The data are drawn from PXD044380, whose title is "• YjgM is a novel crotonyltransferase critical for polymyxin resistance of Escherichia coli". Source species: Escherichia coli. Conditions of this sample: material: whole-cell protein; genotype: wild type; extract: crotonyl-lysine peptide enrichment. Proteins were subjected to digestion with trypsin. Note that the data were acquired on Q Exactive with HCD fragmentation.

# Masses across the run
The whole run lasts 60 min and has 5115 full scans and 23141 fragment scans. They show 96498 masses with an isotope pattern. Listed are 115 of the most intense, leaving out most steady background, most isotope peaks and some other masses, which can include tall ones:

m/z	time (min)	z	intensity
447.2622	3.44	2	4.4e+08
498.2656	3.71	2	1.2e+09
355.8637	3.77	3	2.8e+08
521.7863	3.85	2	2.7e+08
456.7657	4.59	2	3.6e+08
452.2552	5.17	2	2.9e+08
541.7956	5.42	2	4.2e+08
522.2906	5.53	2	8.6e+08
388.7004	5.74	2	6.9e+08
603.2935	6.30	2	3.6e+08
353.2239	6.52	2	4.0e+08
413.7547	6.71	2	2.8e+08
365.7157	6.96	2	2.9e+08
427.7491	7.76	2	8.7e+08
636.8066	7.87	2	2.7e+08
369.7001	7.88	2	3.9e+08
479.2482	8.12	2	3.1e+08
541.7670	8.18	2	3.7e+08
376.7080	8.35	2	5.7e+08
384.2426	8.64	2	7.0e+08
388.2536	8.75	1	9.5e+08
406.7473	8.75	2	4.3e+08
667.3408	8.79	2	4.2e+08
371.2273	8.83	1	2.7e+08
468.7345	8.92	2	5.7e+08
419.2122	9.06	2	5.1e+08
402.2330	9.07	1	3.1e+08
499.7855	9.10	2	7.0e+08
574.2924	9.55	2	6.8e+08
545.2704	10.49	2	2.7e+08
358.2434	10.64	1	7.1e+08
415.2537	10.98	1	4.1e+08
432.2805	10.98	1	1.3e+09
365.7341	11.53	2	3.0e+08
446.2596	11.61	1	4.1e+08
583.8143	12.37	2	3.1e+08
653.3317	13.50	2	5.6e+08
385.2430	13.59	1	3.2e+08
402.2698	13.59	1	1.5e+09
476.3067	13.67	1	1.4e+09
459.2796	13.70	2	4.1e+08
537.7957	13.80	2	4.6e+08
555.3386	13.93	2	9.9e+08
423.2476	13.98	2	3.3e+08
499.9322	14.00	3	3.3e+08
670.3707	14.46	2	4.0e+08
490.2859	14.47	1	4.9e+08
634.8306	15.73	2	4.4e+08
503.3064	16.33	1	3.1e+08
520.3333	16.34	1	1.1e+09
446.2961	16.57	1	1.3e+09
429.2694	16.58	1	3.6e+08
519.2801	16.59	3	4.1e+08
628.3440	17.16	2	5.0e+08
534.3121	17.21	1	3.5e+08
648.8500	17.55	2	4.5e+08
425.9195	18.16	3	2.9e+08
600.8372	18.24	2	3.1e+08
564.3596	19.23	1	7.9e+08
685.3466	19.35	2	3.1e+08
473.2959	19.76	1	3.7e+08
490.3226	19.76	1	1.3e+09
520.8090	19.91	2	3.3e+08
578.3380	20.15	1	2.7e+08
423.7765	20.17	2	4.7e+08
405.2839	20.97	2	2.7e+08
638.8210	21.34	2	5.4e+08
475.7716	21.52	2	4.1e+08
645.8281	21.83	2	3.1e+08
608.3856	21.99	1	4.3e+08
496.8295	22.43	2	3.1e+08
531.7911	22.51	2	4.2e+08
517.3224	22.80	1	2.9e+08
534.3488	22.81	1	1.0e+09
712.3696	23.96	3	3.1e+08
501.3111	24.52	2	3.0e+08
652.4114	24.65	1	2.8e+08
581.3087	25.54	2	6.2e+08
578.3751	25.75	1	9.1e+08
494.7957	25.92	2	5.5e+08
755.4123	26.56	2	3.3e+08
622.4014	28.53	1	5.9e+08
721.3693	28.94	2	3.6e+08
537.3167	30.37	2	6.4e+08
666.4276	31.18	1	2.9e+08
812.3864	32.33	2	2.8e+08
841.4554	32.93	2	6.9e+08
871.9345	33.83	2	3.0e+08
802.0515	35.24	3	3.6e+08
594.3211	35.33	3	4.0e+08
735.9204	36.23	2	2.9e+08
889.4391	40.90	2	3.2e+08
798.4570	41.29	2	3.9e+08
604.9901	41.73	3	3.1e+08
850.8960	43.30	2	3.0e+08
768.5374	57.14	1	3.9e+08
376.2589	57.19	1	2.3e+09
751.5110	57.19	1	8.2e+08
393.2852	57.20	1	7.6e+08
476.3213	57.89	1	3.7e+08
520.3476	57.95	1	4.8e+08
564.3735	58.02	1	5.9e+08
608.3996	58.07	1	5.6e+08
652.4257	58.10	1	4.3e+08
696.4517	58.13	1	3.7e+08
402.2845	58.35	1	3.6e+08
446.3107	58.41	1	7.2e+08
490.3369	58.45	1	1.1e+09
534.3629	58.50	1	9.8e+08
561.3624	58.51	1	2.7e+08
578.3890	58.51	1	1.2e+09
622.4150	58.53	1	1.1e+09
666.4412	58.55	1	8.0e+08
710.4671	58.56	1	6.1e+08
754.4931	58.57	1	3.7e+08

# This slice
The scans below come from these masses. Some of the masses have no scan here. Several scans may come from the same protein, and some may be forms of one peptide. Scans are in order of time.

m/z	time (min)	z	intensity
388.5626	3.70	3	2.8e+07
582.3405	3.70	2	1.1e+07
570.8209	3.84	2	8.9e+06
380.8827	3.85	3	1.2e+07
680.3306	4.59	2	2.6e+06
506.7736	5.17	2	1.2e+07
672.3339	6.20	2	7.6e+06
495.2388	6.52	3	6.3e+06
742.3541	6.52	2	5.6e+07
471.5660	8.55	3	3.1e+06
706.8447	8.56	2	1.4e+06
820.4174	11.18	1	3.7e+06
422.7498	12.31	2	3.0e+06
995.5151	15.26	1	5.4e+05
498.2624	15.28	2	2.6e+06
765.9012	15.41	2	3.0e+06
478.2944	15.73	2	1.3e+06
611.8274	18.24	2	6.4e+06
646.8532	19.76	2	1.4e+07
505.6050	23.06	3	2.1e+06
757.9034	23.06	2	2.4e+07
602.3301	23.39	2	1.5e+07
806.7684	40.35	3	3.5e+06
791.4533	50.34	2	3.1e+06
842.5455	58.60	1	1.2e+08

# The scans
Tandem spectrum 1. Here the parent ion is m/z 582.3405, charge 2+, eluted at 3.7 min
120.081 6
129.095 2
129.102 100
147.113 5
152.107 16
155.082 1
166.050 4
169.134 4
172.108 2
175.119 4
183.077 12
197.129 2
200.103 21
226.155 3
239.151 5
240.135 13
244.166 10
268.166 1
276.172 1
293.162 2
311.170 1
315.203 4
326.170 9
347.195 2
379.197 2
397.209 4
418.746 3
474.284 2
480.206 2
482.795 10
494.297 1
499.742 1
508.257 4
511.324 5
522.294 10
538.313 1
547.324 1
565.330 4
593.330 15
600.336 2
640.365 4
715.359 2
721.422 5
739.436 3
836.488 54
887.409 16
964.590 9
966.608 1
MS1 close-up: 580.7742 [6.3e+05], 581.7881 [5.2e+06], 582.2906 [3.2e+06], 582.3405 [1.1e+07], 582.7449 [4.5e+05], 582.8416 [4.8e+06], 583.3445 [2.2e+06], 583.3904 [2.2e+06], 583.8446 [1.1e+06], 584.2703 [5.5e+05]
Possible sequences:
#1 AQKPVEK(cr)APK | 99%
Peak identities:
y_1-H2O: 129.102
y_7: 836.488
b_2: 200.103
int. PVEK(cr)A: 593.330
b_2-NH3: 183.077
y_8++: 482.795
y_2: 244.166
int. PVEK(cr): 522.294
int. PVE: 326.170
y_8: 964.590
y_1: 147.113
y_4: 511.324
y_6-H2O: 721.422
int. EK(cr)A: 397.209
y_5: 640.365
y_3: 315.203
y_2-H2O: 226.155
y_6: 739.436
y_7++: 418.746
a_2: 172.108
y_8-NH3++: 474.284
int. EK(cr)A-H2O: 379.197
y_4-NH3: 494.297
y_9-NH3++: 538.313
b_3-NH3: 311.170

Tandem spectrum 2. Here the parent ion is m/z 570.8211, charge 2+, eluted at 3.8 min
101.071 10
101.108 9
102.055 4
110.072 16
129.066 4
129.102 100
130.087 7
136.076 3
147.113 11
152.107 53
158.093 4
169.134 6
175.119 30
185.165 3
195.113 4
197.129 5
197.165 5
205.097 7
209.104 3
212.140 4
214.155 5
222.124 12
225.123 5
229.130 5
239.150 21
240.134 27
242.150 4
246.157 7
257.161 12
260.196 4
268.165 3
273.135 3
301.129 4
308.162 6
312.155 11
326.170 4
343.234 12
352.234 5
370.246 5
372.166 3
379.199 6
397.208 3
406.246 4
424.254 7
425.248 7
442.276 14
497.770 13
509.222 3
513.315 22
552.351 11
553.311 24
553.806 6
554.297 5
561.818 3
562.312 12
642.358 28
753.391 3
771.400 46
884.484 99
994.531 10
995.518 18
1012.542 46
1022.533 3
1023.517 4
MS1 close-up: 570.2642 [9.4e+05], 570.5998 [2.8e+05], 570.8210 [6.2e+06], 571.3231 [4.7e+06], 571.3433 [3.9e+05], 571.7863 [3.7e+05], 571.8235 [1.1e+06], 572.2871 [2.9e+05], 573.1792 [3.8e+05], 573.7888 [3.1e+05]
Possible sequences:
#1 KQLEEAK(cr)AR | 99%
Peak identities:
y_7: 884.484
y_8: 1012.542
y_6: 771.400
y_1: 175.119
y_5: 642.358
b_2-NH3: 240.134
y_4: 513.315
b_2-H2O: 239.150
y_8-NH3: 995.518
y_3: 442.276
y_8-H2O++: 497.770
b_2: 257.161
precursor-NH3++: 562.312
imm Q: 101.071
y_8-H2O: 994.531
a_1: 101.108
y_3-NH3: 425.248
y_2: 246.157
int. EAK(cr)-H2O: 379.199
b_3: 370.246
int. QL-CO: 214.155
y_2-NH3: 229.130
b_3-H2O: 352.234
int. QL: 242.150
imm E: 102.055
y_1-NH3: 158.093
int. EAK(cr): 397.208
int. AK(cr): 268.165
y_6-H2O: 753.391
precursor-H2O++: 561.818

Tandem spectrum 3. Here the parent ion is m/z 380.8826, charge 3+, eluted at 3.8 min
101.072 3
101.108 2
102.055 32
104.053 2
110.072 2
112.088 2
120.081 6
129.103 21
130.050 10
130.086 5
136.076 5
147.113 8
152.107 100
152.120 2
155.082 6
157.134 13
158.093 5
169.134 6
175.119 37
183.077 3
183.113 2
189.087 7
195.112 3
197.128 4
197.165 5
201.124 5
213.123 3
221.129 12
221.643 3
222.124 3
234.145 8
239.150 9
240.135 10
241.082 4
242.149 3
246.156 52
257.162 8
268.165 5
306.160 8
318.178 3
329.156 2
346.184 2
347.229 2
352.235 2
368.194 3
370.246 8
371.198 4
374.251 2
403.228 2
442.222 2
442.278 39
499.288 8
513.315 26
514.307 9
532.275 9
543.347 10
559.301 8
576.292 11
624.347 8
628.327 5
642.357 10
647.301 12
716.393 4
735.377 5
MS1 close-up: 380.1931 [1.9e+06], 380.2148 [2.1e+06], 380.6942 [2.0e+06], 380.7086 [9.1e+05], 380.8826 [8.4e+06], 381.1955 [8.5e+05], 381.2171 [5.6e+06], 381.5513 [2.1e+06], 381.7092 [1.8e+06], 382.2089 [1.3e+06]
Same neutral mass as scan 2, in a different charge state and at about the same time. The peaks in common include scan 2's b_2, b_3, y_1, y_2, y_3, y_4 and y_5.
Possible sequences:
#1 KQLEEAK(cr)AR | 99%
Peak identities:
y_2: 246.156
y_3: 442.278
y_1: 175.119
imm E: 102.055
y_4: 513.315
b_2-NH3: 240.135
y_5: 642.357
b_2-H2O: 239.150
b_3: 370.246
b_2: 257.162
b_4: 499.288
y_5-H2O: 624.347
b_2-H2O++: 120.081
y_1-NH3: 158.093
b_5: 628.327
imm Q: 101.072
y_3++: 221.643
imm R-NH3: 112.088
b_3-H2O: 352.235
a_1: 101.108

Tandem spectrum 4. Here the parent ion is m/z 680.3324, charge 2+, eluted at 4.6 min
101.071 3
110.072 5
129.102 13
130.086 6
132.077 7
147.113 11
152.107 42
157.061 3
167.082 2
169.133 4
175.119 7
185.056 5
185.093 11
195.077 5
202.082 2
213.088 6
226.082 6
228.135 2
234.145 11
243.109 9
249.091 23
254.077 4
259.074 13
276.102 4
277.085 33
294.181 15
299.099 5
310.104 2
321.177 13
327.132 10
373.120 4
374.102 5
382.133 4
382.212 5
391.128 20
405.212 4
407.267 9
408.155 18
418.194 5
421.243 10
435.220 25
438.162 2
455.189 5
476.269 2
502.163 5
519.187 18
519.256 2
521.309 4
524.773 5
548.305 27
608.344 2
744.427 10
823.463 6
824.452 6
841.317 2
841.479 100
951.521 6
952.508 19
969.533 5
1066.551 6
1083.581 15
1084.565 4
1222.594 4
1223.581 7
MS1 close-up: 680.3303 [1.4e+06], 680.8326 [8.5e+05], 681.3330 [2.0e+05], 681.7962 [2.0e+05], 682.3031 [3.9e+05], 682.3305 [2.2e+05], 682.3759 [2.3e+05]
Possible sequences:
#1 M(ox)ENQPK(cr)LNSSK | 99%
Peak identities:
y_7: 841.479
b_2: 277.085
y_5: 548.305
y_4: 435.220
a_2: 249.091
b_3: 391.128
y_8-NH3: 952.508
b_4: 519.187
int. PK(cr): 294.181
y_9: 1083.581
y_3: 321.177
b_2-H2O: 259.074
y_1-H2O: 129.102
y_1: 147.113
y_2: 234.145
y_7++: 421.243
b_3-CH4SO: 327.132
y_6: 744.427
int. NQ: 243.109
int. PK(cr)L: 407.267
y_8-H2O: 951.521
b_2-CH4SO: 213.088
y_7-H2O: 823.463
y_7-NH3: 824.452
y_9-NH3: 1066.551
y_1-NH3: 130.086
b_4-CH4SO: 455.189
b_4-NH3: 502.163
y_8: 969.533
b_3-NH3: 374.102
y_4-NH3: 418.194
int. PK(cr)LN: 521.309
b_3-H2O: 373.120
imm Q: 101.071
int. NS: 202.082
y_8-H2O++: 476.269
int. LN: 228.135
int. PK(cr)LNS: 608.344

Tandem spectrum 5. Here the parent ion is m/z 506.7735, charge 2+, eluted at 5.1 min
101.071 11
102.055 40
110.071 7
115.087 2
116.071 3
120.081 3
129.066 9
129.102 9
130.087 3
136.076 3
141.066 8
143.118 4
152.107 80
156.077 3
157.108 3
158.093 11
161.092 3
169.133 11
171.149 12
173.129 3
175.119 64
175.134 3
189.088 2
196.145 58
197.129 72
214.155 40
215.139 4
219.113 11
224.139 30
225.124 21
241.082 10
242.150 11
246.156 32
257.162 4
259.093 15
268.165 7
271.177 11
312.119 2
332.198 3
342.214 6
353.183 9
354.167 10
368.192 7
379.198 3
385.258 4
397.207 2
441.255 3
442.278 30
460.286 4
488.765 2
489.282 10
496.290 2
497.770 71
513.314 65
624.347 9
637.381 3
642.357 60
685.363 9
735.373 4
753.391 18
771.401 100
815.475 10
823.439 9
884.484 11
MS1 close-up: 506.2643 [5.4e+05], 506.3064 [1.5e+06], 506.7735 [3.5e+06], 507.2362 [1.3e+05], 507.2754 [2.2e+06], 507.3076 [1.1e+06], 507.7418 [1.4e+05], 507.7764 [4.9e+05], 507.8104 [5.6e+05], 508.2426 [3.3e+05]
Compared with scan 3, this peptide measures about 128.09 Da lighter. Shared peaks include scan 3's y_1, y_2, y_3, y_4 and y_5. Shifted by that mass: scan 3's b_3 to 242.150 (b_2 here).
Possible sequences:
#1 QLEEAK(cr)AR | 99%
Peak identities:
y_6: 771.401
precursor-H2O++: 497.770
y_4: 513.314
y_1: 175.119
y_5: 642.357
a_2: 214.155
imm E: 102.055
y_2: 246.156
b_2-H2O: 224.139
y_3: 442.278
b_2-NH3: 225.124
y_6-H2O: 753.391
int. EE: 259.093
a_1: 101.071
y_1-NH3: 158.093
y_7: 884.484
b_2: 242.150
int. EE-H2O: 241.082
b_3-NH3: 354.167
b_3-H2O: 353.183
y_5-H2O: 624.347
int. AK(cr): 268.165
y_4++: 257.162
int. EAK(cr)-H2O: 379.198
y_1-H2O: 157.108
int. EAK(cr): 397.207
y_4-NH3: 496.290

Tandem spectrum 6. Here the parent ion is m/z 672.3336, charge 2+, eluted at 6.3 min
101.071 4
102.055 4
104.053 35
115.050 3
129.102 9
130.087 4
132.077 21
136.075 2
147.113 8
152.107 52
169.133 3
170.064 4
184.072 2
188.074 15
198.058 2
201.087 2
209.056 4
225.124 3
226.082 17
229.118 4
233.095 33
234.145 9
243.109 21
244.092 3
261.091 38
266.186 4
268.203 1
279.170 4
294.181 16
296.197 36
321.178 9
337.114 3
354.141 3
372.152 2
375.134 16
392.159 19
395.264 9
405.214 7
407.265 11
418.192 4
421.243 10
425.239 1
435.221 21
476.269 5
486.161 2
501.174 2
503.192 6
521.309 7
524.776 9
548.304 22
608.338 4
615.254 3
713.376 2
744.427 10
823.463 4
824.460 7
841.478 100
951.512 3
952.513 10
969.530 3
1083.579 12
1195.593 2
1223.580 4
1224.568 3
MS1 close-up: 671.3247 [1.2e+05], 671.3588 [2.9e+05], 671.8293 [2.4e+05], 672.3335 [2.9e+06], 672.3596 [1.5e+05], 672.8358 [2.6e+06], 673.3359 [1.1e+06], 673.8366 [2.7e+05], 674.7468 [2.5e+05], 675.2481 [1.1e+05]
Relative to scan 4, this peptide measures about 16.00 Da lighter. The peaks in common include that scan's y_3, y_4, y_5, y_6, y_7, y_7++, y_8 and y_9. Moved by the same mass: that scan's b_2 to 261.091, b_3 to 375.134, b_4 to 503.192.
Possible sequences:
#1 MENQPK(cr)LNSSK | 99%
Peak identities:
y_7: 841.478
b_2: 261.091
imm M: 104.053
a_2: 233.095
y_5: 548.304
y_4: 435.221
int. NQ: 243.109
int. EN-H2O: 226.082
int. PK(cr): 294.181
b_3: 375.134
y_9: 1083.579
int. PK(cr)L: 407.265
y_8-NH3: 952.513
y_6: 744.427
y_7++: 421.243
y_2: 234.145
y_1-H2O: 129.102
y_3: 321.178
y_1: 147.113
int. PK(cr)LN: 521.309
y_7-NH3: 824.460
b_4: 503.192
y_8-H2O++: 476.269
y_7-H2O: 823.463
y_1-NH3: 130.087
y_4-NH3: 418.192
imm E: 102.055
int. PK(cr)-CO: 266.186
imm Q: 101.071
int. PK(cr)LNS: 608.338
y_8: 969.530
int. ENQ-H2O: 354.141
int. EN: 244.092
b_4-NH3: 486.161
int. ENQ: 372.152
y_10-NH3: 1195.593

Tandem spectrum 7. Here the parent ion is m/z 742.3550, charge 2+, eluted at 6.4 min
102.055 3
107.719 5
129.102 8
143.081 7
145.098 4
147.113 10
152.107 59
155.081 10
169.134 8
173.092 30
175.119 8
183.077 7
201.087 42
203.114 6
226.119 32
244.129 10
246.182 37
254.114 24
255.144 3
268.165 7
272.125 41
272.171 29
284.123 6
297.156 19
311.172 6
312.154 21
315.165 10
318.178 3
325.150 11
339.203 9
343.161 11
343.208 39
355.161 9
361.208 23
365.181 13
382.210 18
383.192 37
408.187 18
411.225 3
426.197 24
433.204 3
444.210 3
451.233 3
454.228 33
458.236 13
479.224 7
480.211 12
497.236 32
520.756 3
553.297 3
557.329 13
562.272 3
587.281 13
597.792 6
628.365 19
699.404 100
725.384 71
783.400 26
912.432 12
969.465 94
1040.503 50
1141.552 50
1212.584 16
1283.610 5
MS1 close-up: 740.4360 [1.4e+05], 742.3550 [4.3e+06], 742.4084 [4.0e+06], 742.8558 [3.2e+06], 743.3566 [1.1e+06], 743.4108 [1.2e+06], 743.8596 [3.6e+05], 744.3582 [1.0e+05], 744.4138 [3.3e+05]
Possible sequences:
#1 EAAATAGEK(cr)EDAPR | 99%
Peak identities:
y_8: 969.465
y_10: 1141.552
y_9: 1040.503
b_2: 201.087
b_3: 272.125
y_3: 343.208
int. GEK(cr): 383.192
int. AGEK(cr): 454.228
b_6-H2O: 497.236
a_2: 173.092
y_2: 272.171
y_6: 783.400
b_5-H2O: 426.197
b_3-H2O: 254.114
y_11: 1212.584
y_4: 458.236
int. GEK(cr)-H2O: 365.181
y_5: 587.281
b_4-H2O: 325.150
b_4: 343.161
a_4: 315.165
a_3: 244.129
y_1: 175.119
int. AA: 143.081
b_2-H2O: 183.077
y_11-H2O++: 597.792
int. DAP: 284.123
y_12: 1283.610
a_1: 102.055
y_10-H2O++: 562.272
b_5: 444.210
y_2-NH3: 255.144
y_9++: 520.756

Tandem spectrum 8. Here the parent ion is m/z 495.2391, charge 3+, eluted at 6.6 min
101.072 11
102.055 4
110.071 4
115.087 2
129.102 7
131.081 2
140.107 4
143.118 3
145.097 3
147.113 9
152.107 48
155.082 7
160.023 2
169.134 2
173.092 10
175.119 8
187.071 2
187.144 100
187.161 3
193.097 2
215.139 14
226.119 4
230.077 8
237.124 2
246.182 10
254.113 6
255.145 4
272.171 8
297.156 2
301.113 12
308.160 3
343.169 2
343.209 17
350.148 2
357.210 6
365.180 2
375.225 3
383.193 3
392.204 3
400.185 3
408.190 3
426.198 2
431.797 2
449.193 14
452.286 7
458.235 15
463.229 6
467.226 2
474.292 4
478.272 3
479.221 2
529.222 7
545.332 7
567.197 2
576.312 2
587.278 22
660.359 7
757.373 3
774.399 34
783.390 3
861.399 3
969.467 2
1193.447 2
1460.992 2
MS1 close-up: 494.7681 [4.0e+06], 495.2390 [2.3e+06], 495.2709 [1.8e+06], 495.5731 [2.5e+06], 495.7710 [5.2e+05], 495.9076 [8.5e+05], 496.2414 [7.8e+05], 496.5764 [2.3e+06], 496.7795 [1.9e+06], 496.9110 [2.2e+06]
The same neutral mass as scan 7, in a different charge state and at about the same time. Shared peaks include scan 7's y_1, y_2, y_3, y_4, y_5 and y_8.
Possible sequences:
#1 EAAATAGEK(cr)EDAPR | 99%
Peak identities:
y_5: 587.278
y_3: 343.209
y_4: 458.235
a_2: 173.092
y_2: 272.171
y_1: 175.119
b_3-H2O: 254.113
a_1: 102.055
y_2-NH3: 255.145
int. GEK(cr): 383.193
y_6++: 392.204
y_8: 969.467
b_5-H2O: 426.198
int. GEK(cr)-H2O: 365.180
Looks chimeric with: TLNDAVEVK (2+, m/z 494.77): y_1 147.113, b_2 215.139, y_2 246.182, y_3 375.225, y_4 474.292, y_5 545.332, y_6 660.359, y_7 774.399

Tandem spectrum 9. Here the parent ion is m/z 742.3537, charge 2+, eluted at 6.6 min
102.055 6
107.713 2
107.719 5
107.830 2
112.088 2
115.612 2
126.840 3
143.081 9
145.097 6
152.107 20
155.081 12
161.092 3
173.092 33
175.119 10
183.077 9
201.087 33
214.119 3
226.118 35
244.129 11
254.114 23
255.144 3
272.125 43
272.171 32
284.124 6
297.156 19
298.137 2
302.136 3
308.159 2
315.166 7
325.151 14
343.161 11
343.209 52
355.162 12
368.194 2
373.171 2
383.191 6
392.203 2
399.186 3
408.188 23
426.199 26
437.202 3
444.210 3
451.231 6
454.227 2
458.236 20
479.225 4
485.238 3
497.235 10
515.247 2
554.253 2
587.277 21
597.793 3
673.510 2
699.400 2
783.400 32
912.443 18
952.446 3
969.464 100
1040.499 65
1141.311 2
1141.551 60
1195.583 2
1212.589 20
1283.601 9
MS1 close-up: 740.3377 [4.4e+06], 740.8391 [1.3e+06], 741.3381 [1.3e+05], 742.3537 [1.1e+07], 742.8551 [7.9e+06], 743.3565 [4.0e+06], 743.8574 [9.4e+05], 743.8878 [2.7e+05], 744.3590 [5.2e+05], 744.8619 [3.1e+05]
Same precursor as scan 7 and at about the same time. The peaks in common include scan 7's y_3, y_4, y_5, y_6, y_8, y_9, y_10 and y_11.
Possible sequences:
#1 EAAATAGEK(cr)EDAPR | 99%
Peak identities:
y_8: 969.464
y_9: 1040.499
y_10: 1141.551
y_3: 343.209
b_3: 272.125
b_2: 201.087
a_2: 173.092
y_2: 272.171
y_6: 783.400
b_5-H2O: 426.199
b_3-H2O: 254.114
y_5: 587.277
y_4: 458.236
y_11: 1212.589
y_7: 912.443
b_4-H2O: 325.151
a_3: 244.129
b_4: 343.161
y_1: 175.119
b_6-H2O: 497.235
b_2-H2O: 183.077
int. AA: 143.081
a_4: 315.166
int. GEK(cr): 383.191
int. DAP: 284.124
a_1: 102.055
int. AAA: 214.119
b_5: 444.210
y_2-NH3: 255.144
y_8++: 485.238
y_11-H2O++: 597.793
y_8-NH3: 952.446
imm R-NH3: 112.088
b_6: 515.247
int. AGEK(cr): 454.227
b_7-H2O: 554.253

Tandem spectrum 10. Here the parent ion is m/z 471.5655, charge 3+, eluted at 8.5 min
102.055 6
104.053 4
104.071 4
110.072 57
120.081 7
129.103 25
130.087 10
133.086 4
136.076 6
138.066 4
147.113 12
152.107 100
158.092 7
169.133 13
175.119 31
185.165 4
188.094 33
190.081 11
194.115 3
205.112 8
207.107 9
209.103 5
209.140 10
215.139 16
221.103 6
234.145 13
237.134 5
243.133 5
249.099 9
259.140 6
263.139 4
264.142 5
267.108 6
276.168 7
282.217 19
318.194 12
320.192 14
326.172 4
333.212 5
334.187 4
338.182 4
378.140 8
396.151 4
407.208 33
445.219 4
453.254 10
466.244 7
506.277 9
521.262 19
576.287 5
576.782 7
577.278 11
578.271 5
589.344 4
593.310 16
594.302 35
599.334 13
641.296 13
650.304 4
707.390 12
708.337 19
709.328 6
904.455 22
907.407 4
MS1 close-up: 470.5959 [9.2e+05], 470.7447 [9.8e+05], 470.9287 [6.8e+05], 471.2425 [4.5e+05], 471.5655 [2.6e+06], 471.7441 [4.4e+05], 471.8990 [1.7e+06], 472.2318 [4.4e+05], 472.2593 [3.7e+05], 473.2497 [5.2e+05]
Possible sequences:
#1 LEEHK(cr)DSVMTR | 99%
Peak identities:
imm H: 110.072
y_3: 407.208
y_1: 175.119
y_7: 904.455
y_8++: 521.262
y_6: 708.337
y_5: 593.310
a_2: 215.139
y_10-H2O++: 641.296
y_9-NH3++: 577.278
y_4: 506.277
int. EEH-H2O: 378.140
y_1-NH3: 158.092
y_2: 276.168
y_9-H2O++: 576.782
y_2-NH3: 259.140
imm E: 102.055
b_2: 243.133
y_5-NH3: 576.287
imm M: 104.053
b_7: 907.407
int. EEH: 396.151
y_10++: 650.304

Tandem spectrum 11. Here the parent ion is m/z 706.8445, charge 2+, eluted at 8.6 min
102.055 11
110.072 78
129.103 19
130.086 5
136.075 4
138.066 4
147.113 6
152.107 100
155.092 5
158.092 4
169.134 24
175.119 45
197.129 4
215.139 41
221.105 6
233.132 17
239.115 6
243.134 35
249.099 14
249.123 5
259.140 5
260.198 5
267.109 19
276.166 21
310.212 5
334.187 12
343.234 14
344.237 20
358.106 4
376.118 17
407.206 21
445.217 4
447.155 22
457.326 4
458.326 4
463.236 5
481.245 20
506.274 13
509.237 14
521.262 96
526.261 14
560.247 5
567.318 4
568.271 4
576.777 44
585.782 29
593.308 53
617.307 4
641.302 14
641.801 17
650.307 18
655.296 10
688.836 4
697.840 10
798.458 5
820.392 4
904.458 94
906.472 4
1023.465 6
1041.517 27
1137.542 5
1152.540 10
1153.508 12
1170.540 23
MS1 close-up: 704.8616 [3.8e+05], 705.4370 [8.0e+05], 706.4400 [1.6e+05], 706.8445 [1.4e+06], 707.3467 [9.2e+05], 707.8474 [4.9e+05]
The same neutral mass as scan 10, in a different charge state and at about the same time. Shared peaks include scan 10's y_1, y_2, y_3, y_4, y_5, y_7, y_8++ and y_10++.
Possible sequences:
#1 LEEHK(cr)DSVMTR | 99%
Peak identities:
y_8++: 521.262
y_7: 904.458
imm H: 110.072
y_5: 593.308
y_1: 175.119
y_9-H2O++: 576.777
a_2: 215.139
b_2: 243.134
y_9++: 585.782
y_8: 1041.517
y_2: 276.166
y_3: 407.206
a_4: 481.245
int. EH: 267.109
y_10++: 650.307
y_10-NH3++: 641.801
y_10-H2O++: 641.302
int. EH-H2O: 249.099
b_4: 509.237
y_4: 506.274
int. HK(cr): 334.187
imm E: 102.055
y_9-H2O: 1152.540
precursor-H2O++: 697.840
int. EH-CO: 239.115
b_9: 1137.542
y_2-NH3: 259.140
y_1-NH3: 158.092
b_6: 820.392

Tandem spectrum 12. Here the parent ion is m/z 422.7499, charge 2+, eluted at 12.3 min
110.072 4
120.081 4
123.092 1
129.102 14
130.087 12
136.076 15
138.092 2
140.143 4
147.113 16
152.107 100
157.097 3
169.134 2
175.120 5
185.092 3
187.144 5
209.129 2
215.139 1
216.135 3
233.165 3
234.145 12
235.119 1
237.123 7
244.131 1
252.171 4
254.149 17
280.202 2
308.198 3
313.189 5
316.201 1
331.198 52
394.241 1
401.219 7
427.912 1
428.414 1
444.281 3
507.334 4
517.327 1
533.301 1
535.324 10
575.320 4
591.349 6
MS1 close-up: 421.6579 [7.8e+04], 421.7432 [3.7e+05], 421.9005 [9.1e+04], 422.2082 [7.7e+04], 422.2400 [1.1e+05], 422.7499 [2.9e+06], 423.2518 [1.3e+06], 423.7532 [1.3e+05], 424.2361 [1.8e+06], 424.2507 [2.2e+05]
Possible sequences:
#1 GK(cr)FIPSK | 99%
Peak identities:
y_3: 331.198
b_2: 254.149
y_1: 147.113
y_1-H2O: 129.102
y_1-NH3: 130.087
y_2: 234.145
b_3: 401.219
b_2-NH3: 237.123
y_5: 591.349
y_3-H2O: 313.189
imm F: 120.081
int. PS: 185.092
y_2-H2O: 216.135
y_4: 444.281
int. PS-CO: 157.097
y_6++: 394.241

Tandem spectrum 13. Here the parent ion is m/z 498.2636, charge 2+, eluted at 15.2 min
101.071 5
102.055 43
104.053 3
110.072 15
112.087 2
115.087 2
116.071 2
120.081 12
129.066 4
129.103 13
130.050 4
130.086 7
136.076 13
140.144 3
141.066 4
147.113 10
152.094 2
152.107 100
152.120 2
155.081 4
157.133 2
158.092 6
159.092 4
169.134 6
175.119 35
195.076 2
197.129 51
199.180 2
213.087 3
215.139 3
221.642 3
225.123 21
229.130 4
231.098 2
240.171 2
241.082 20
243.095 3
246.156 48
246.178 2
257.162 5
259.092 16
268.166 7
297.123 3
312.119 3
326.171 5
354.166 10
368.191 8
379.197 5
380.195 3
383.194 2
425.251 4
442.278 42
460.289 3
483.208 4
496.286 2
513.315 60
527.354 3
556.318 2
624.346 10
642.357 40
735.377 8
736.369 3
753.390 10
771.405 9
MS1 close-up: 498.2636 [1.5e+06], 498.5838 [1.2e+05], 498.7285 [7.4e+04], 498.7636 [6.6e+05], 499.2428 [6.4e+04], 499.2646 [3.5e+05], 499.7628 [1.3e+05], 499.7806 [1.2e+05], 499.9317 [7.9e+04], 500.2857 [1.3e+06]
Against scan 5, this peptide measures about 17.02 Da lighter. Shared peaks include that scan's y_1, y_2, y_3, y_4, y_4++, y_5 and y_6. Moved by the same mass: that scan's b_2 to 225.123.
Possible sequences:
#1 (pyro)-QLEEAK(cr)AR | 99%
Peak identities:
y_4: 513.315
a_2: 197.129
y_2: 246.156
imm E: 102.055
y_3: 442.278
y_5: 642.357
y_1: 175.119
b_2: 225.123
int. EE-H2O: 241.082
int. EE: 259.092
y_5-H2O: 624.346
b_3: 354.166
y_6-H2O: 753.390
y_6: 771.405
int. AK(cr): 268.166
y_1-NH3: 158.092
y_4++: 257.162
imm Q: 101.071
a_3: 326.171
y_3-NH3: 425.251
b_4: 483.208
y_2-NH3: 229.130
int. EE-CO: 231.098
imm R-NH3: 112.087
y_4-NH3: 496.286
int. AK(cr)-CO: 240.171

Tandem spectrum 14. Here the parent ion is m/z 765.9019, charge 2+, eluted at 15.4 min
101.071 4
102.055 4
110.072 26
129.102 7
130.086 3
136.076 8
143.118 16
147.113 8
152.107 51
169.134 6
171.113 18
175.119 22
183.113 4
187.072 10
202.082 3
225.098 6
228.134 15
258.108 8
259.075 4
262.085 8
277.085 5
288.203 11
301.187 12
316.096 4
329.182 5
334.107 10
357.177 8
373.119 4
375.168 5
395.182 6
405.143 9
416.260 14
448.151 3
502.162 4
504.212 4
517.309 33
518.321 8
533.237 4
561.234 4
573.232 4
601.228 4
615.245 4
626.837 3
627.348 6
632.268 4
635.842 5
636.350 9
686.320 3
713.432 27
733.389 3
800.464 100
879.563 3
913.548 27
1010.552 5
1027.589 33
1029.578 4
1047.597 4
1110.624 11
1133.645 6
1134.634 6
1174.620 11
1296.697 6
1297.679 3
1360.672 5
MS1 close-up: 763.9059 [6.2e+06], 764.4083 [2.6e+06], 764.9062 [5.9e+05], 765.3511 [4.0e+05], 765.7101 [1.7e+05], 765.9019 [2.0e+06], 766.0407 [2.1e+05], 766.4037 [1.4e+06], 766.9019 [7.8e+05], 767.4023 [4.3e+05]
Possible sequences:
#1 VAGEM(ox)NLSK(cr)TQLR | 99%
Peak identities:
y_6: 800.464
y_4: 517.309
y_8: 1027.589
y_5: 713.432
y_7: 913.548
y_1: 175.119
b_2: 171.113
a_2: 143.118
b_3: 228.134
y_3: 416.260
y_9: 1174.620
y_9-CH4SO: 1110.624
y_2: 288.203
int. GE: 187.072
int. GEM(ox): 334.107
int. AGEM(ox): 405.143
int. AGE: 258.108
int. M(ox)N: 262.085
b_4: 357.177
y_11-CH4SO: 1296.697
int. EM(ox): 277.085
a_4: 329.182
int. M(ox)NL: 375.168
b_6-NH3: 601.228
int. GEM(ox)-H2O: 316.096
int. EM(ox)-H2O: 259.075
imm Q: 101.071
b_5: 504.212
imm E: 102.055
int. GEM(ox)N: 448.151

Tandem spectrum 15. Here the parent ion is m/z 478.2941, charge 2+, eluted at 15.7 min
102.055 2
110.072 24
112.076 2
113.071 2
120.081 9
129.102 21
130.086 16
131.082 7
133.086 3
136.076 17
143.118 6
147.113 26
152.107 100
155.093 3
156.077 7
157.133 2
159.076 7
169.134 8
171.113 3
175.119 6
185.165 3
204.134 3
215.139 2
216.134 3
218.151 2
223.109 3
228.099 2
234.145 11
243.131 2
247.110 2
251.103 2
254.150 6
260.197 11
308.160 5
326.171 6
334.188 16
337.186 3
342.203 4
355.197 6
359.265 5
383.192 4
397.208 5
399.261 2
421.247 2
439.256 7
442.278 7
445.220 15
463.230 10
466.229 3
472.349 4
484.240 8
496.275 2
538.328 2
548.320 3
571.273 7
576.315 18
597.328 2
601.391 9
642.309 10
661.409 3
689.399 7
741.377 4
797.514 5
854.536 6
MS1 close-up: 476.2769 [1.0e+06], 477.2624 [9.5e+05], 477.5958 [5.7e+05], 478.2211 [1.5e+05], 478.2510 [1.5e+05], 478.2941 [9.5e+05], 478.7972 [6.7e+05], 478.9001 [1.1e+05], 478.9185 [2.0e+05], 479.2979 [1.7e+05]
Possible sequences:
#1 EK(cr)ILTVGK | 50%
#2 another sequence or form | 50%
Peak identities:
y_1: 147.113
y_1-H2O: 129.102
y_1-NH3: 130.086
b_3: 439.256
b_2: 326.171
b_2-H2O: 308.160
y_2: 204.134
b_3-H2O: 421.247
a_1: 102.055

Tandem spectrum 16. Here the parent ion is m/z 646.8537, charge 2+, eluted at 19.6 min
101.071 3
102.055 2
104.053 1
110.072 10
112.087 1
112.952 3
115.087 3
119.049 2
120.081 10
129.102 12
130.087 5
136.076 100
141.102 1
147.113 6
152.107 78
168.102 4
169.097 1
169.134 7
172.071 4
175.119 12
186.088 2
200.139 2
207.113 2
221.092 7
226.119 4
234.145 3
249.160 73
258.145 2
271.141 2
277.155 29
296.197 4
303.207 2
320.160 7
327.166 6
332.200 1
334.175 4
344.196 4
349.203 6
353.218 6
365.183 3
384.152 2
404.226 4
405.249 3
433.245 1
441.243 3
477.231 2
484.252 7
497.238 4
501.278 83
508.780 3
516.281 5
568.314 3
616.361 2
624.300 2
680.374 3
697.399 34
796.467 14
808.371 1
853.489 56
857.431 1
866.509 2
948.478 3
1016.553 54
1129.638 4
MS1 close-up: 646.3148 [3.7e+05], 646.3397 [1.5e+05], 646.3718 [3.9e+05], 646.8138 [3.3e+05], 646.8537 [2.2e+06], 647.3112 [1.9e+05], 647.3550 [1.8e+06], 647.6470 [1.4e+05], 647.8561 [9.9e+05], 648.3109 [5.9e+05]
Possible sequences:
#1 YLYGVK(cr)PGATR | 99%
Peak identities:
imm Y: 136.076
y_5: 501.278
a_2: 249.160
y_8: 853.489
y_9: 1016.553
y_6: 697.399
b_2: 277.155
y_7: 796.467
y_1: 175.119
y_5-NH3: 484.252
int. YG: 221.092
int. YGV: 320.160
y_6++: 349.203
int. PGAT: 327.166
int. GVK(cr): 353.218
int. YGVK(cr): 516.281
int. LYG: 334.175
int. VK(cr): 296.197
b_4: 497.238
y_4: 404.226
int. PGA: 226.119
y_10: 1129.638
y_6-NH3: 680.374
y_9++: 508.780
int. LYGV: 433.245
imm R-NH3: 112.087

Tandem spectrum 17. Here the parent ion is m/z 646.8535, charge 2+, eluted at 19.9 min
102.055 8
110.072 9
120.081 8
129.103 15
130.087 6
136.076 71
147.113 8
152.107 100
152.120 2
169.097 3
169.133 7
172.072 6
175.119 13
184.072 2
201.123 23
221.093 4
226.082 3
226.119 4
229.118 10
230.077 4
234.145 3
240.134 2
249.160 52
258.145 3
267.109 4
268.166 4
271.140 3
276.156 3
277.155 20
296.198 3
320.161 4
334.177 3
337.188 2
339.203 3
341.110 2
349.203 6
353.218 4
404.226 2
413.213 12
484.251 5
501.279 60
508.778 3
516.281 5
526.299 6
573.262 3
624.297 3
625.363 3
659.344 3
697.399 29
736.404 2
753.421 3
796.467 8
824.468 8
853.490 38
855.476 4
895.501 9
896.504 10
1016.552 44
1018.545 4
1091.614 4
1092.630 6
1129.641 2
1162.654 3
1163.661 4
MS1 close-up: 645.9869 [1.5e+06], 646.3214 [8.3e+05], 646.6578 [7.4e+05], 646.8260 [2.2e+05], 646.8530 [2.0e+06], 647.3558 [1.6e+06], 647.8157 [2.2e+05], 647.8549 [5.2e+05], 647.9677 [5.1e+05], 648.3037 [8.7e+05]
Same precursor as scan 16 and at about the same time. The peaks in common include scan 16's y_5, y_6, y_6++, y_7, y_8, y_9, y_9++ and y_10.
Possible sequences:
#1 YLYGVK(cr)PGATR | 99%
Peak identities:
imm Y: 136.076
y_5: 501.279
a_2: 249.160
y_9: 1016.552
y_8: 853.490
y_6: 697.399
b_2: 277.155
y_1: 175.119
y_7: 796.467
y_6++: 349.203
int. YGVK(cr): 516.281
y_5-NH3: 484.251
int. YG: 221.093
int. YGV: 320.161
int. GVK(cr): 353.218
int. PGA: 226.119
y_9++: 508.778
int. LYG: 334.177
int. VK(cr): 296.198
y_10: 1129.641
y_4: 404.226

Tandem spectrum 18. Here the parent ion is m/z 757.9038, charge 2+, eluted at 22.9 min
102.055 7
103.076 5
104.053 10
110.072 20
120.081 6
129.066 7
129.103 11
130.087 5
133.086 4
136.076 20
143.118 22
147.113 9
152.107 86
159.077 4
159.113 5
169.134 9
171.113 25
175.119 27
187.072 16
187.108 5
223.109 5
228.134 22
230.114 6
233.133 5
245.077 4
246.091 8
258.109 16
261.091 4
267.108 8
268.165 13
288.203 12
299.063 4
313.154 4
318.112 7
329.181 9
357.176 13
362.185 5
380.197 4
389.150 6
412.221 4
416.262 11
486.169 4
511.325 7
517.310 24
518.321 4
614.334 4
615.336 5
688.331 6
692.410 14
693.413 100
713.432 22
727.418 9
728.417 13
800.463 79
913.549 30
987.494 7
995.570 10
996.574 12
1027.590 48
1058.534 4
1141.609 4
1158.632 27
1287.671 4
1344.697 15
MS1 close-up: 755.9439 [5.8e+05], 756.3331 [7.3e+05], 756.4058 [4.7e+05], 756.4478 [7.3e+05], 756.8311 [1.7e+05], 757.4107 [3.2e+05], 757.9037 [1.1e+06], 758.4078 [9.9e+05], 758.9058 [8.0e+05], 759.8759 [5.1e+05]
Against scan 14, the neutral mass is about 16.00 Da lighter. Shared peaks include scan 14's y_1, y_2, y_3, y_4, y_5, y_6, y_7 and y_8. Moved by the same mass: that scan's y_9 to 1158.632.
Possible sequences:
#1 VAGEMNLSK(cr)TQLR | 99%
Peak identities:
y_6: 800.463
y_8: 1027.590
y_7: 913.549
y_1: 175.119
y_9: 1158.632
b_2: 171.113
y_4: 517.310
a_2: 143.118
b_3: 228.134
y_5: 713.432
int. AGE: 258.109
int. GE: 187.072
y_11: 1344.697
b_4: 357.176
y_2: 288.203
y_3: 416.262
imm M: 104.053
a_4: 329.181
int. MN: 246.091
int. GEM: 318.112
imm E: 102.055
int. AG: 129.066
int. TQ: 230.114
int. AGEM: 389.150
int. EM: 261.091
y_9-NH3: 1141.609
y_10: 1287.671
int. GE-CO: 159.077

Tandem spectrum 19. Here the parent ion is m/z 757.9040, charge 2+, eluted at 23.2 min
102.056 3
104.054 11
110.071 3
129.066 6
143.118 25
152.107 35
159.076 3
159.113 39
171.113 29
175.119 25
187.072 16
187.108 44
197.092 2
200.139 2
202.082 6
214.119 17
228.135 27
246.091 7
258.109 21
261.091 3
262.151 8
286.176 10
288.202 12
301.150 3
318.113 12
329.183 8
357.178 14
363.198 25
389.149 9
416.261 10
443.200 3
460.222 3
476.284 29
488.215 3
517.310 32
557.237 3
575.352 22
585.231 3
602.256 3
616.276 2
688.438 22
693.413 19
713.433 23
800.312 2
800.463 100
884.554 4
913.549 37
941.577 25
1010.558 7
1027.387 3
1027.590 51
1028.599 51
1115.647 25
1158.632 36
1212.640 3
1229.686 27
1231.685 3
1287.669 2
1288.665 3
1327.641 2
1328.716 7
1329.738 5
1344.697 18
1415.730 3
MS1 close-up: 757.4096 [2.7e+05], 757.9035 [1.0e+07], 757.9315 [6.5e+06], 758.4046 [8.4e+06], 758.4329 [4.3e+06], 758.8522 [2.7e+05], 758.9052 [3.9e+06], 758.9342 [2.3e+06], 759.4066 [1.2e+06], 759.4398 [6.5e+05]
The same precursor as scan 18 and at about the same time. Recurring here: scan 18's y_4, y_5, y_6, y_7, y_8, y_9, y_10 and y_11.
Possible sequences:
#1 VAGEMNLSK(cr)TQLR | 99%
Peak identities:
y_6: 800.463
y_8 13C: 1028.599
y_8: 1027.590
y_7: 913.549
y_9: 1158.632
y_4: 517.310
b_2: 171.113
b_3: 228.135
y_1: 175.119
a_2: 143.118
y_5: 713.433
int. AGE: 258.109
y_11: 1344.697
int. GE: 187.072
b_4: 357.178
y_2: 288.202
int. GEM: 318.113
imm M: 104.054
y_3: 416.261
int. AGEM: 389.149
a_4: 329.183
int. MN: 246.091
y_8-NH3: 1010.558
int. AG: 129.066
int. GE-CO: 159.076
b_6-NH3: 585.231
y_10 13C: 1288.665
a_5: 460.222
int. EM: 261.091
imm E: 102.056
b_6: 602.256
b_5: 488.215
y_12: 1415.730
a_3: 200.139
y_10: 1287.669

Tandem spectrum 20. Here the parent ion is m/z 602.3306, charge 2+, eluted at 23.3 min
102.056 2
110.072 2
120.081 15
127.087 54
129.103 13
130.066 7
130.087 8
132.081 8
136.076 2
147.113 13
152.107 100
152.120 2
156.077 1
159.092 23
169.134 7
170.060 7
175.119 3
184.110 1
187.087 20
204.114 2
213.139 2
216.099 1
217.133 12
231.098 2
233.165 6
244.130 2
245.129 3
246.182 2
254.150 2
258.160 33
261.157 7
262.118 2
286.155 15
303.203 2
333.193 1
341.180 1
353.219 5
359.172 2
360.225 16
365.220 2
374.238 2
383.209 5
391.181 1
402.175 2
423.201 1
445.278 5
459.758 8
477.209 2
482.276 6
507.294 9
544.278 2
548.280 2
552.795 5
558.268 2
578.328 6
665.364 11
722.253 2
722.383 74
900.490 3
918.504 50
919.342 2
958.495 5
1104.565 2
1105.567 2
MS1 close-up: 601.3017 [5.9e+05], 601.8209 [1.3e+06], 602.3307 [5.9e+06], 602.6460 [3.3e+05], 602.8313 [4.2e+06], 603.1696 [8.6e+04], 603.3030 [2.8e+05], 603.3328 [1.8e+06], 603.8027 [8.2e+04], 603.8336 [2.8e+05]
Possible sequences:
#1 VWK(cr)GSAFGGVK | 99%
Peak identities:
y_8: 722.383
y_9: 918.504
a_2: 258.160
imm W: 159.092
y_4: 360.225
imm F: 120.081
b_2: 286.155
y_1-H2O: 129.103
y_1: 147.113
y_7: 665.364
y_5: 507.294
y_9++: 459.758
y_1-NH3: 130.087
b_3: 482.276
y_6: 578.328
y_10++: 552.795
int. WK(cr): 383.209
y_9-H2O: 900.490
y_10-NH3++: 544.278
y_5++: 254.150
int. FGG: 262.118
y_3: 303.203
y_2: 246.182
int. K(cr)GS: 341.180
int. GSA: 216.099

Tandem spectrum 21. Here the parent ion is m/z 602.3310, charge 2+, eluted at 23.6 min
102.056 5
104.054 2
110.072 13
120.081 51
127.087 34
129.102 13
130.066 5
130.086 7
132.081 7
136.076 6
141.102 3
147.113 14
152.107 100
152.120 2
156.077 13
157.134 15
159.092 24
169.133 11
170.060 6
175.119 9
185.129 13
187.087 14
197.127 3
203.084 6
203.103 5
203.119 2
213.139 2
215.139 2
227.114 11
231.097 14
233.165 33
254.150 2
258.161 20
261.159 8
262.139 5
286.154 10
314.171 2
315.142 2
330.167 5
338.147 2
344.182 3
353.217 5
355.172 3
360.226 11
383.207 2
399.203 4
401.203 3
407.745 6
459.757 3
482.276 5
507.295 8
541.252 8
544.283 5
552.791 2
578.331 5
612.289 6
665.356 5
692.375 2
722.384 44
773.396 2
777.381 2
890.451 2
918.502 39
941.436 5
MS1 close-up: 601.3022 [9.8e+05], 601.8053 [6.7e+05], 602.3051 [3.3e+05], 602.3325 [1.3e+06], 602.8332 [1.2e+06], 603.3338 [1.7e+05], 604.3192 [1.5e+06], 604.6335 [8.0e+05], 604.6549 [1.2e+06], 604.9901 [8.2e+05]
The same precursor as scan 20 and at about the same time. Recurring here: that scan's y_5, y_5++, y_6, y_7, y_8, y_9, y_9++ and y_10++.
Possible sequences:
#1 VWK(cr)GSAFGGVK | 99%
Peak identities:
imm F: 120.081
y_8: 722.384
y_9: 918.502
imm W: 159.092
a_2: 258.161
y_1: 147.113
y_1-H2O: 129.102
y_4: 360.226
b_2: 286.154
y_5: 507.295
y_1-NH3: 130.086
b_3: 482.276
y_6: 578.331
y_10-NH3++: 544.283
y_7: 665.356
y_9++: 459.757
y_10++: 552.791
y_5++: 254.150

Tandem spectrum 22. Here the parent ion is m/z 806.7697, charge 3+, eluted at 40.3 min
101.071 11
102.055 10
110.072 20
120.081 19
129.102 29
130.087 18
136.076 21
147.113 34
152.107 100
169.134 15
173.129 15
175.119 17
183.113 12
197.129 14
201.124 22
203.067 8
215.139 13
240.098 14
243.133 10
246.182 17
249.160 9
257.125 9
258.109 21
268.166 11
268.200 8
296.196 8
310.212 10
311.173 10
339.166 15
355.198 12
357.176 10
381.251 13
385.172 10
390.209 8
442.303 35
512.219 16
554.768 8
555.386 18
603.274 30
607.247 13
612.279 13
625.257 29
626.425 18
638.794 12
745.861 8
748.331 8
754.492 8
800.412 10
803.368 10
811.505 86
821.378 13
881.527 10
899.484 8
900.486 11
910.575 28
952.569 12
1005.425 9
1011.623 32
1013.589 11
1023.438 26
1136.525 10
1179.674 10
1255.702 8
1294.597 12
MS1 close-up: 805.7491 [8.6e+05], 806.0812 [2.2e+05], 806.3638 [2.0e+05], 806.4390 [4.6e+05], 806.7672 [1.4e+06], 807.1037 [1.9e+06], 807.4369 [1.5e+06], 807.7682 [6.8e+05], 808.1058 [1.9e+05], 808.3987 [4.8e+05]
Possible sequences:
#1 EEQHTPVSDISALTVGQALK(cr)VK | 98%
Peak identities:
y_7: 811.505
y_3: 442.303
y_1: 147.113
y_9: 1011.623
b_11-H2O++: 603.274
y_1-H2O: 129.102
b_5: 625.257
y_8: 910.575
b_9: 1023.438
int. IS: 201.124
int. EQ: 258.109
imm H: 110.072
y_5: 626.425
y_1-NH3: 130.087
y_4: 555.386
y_2: 246.182
b_9++: 512.219
int. PV-CO: 169.134
int. IS-CO: 173.129
int. PV: 197.129
int. EQ-H2O: 240.098
int. ALK(cr): 381.251
b_5-H2O: 607.247
int. LT: 215.139
b_7: 821.378
b_11++: 612.279
b_12-H2O++: 638.794
b_12: 1294.597
int. IS-H2O: 183.113
imm Q: 101.071
b_7-H2O: 803.368
b_10: 1136.525
a_1: 102.055
int. LK(cr): 310.212
int. GQA: 257.125
b_9-H2O: 1005.425
int. SD: 203.067
b_14-H2O++: 745.861
int. K(cr)V: 296.196

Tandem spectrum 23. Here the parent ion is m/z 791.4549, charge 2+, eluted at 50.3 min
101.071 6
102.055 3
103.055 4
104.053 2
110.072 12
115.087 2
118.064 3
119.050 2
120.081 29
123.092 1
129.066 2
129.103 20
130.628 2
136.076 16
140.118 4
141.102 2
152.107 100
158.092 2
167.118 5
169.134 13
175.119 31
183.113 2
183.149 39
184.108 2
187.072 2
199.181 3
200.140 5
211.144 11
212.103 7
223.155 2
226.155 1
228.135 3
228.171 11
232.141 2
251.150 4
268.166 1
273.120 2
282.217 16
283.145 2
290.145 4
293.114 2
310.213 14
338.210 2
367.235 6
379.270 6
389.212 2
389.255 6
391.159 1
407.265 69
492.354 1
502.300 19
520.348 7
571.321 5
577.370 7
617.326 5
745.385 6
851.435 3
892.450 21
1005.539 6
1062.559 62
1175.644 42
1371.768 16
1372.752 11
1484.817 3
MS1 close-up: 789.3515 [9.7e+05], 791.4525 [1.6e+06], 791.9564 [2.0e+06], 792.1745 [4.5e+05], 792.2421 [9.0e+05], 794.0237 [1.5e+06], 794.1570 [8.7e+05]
Possible sequences:
#1 PLK(cr)IGIFQDLVDR | 90%
Peak identities:
b_3: 407.265
y_9: 1062.559
y_10: 1175.644
a_2: 183.149
y_1: 175.119
imm F: 120.081
y_7: 892.450
y_4: 502.300
int. LK(cr)-CO: 282.217
y_11: 1371.768
int. LK(cr): 310.213
b_2: 211.144
b_5: 577.370
b_4: 520.348
y_6: 745.385
imm Q: 101.071
y_8: 1005.539
int. K(cr)IG: 367.235
b_3-H2O: 389.255
a_3: 379.270
y_5: 617.326
y_2: 290.145
y_3: 389.212
y_1-NH3: 158.092
y_2-NH3: 273.120
int. FQD: 391.159
a_4: 492.354

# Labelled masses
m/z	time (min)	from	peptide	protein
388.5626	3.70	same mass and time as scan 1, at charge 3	AQKPVEK(cr)APK	proQ
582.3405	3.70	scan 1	AQKPVEK(cr)APK	proQ
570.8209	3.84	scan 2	KQLEEAK(cr)AR	proQ
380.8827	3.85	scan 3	KQLEEAK(cr)AR	proQ
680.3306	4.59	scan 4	M(ox)ENQPK(cr)LNSSK	proQ
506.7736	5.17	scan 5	QLEEAK(cr)AR	proQ
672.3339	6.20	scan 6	MENQPK(cr)LNSSK	proQ
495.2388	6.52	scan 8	EAAATAGEK(cr)EDAPR	proQ
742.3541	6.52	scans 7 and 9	EAAATAGEK(cr)EDAPR	proQ
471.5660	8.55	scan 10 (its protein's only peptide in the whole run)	LEEHK(cr)DSVMTR	rluA (rests on one peptide)
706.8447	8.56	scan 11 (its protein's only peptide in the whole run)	LEEHK(cr)DSVMTR	rluA (rests on one peptide)
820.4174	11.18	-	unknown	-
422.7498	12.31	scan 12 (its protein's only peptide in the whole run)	GK(cr)FIPSK	yecH (rests on one peptide)
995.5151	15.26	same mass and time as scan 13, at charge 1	(pyro)-QLEEAK(cr)AR	proQ
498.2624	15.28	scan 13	(pyro)-QLEEAK(cr)AR	proQ
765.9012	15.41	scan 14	VAGEM(ox)NLSK(cr)TQLR	proQ
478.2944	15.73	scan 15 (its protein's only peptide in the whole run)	EK(cr)ILTVGK (uncertain)	intS, if the peptide is right (rests on one peptide)
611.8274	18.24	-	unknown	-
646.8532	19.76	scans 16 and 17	YLYGVK(cr)PGATR	proQ
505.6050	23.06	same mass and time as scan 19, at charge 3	VAGEMNLSK(cr)TQLR	proQ
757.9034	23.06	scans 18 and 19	VAGEMNLSK(cr)TQLR	proQ
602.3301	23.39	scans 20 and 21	VWK(cr)GSAFGGVK	frmA
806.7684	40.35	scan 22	EEQHTPVSDISALTVGQALK(cr)VK	proQ
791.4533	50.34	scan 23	PLK(cr)IGIFQDLVDR	proQ
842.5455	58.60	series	likely a PEG-type polymer or detergent, one of a series 44.026 Da apart in neutral mass	-

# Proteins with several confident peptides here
- Scans 1, 2, 3, 4, 5, 6, 7, 8, 9, 13, 14, 16, 17, 18, 19, 22 and 23: 9 peptides of RNA chaperone ProQ (proQ, P45577). These scans cover residues 1-11, 33-58, 70-80, 101-109, 123-136, 158-167 and 174-195 of its 232 residues.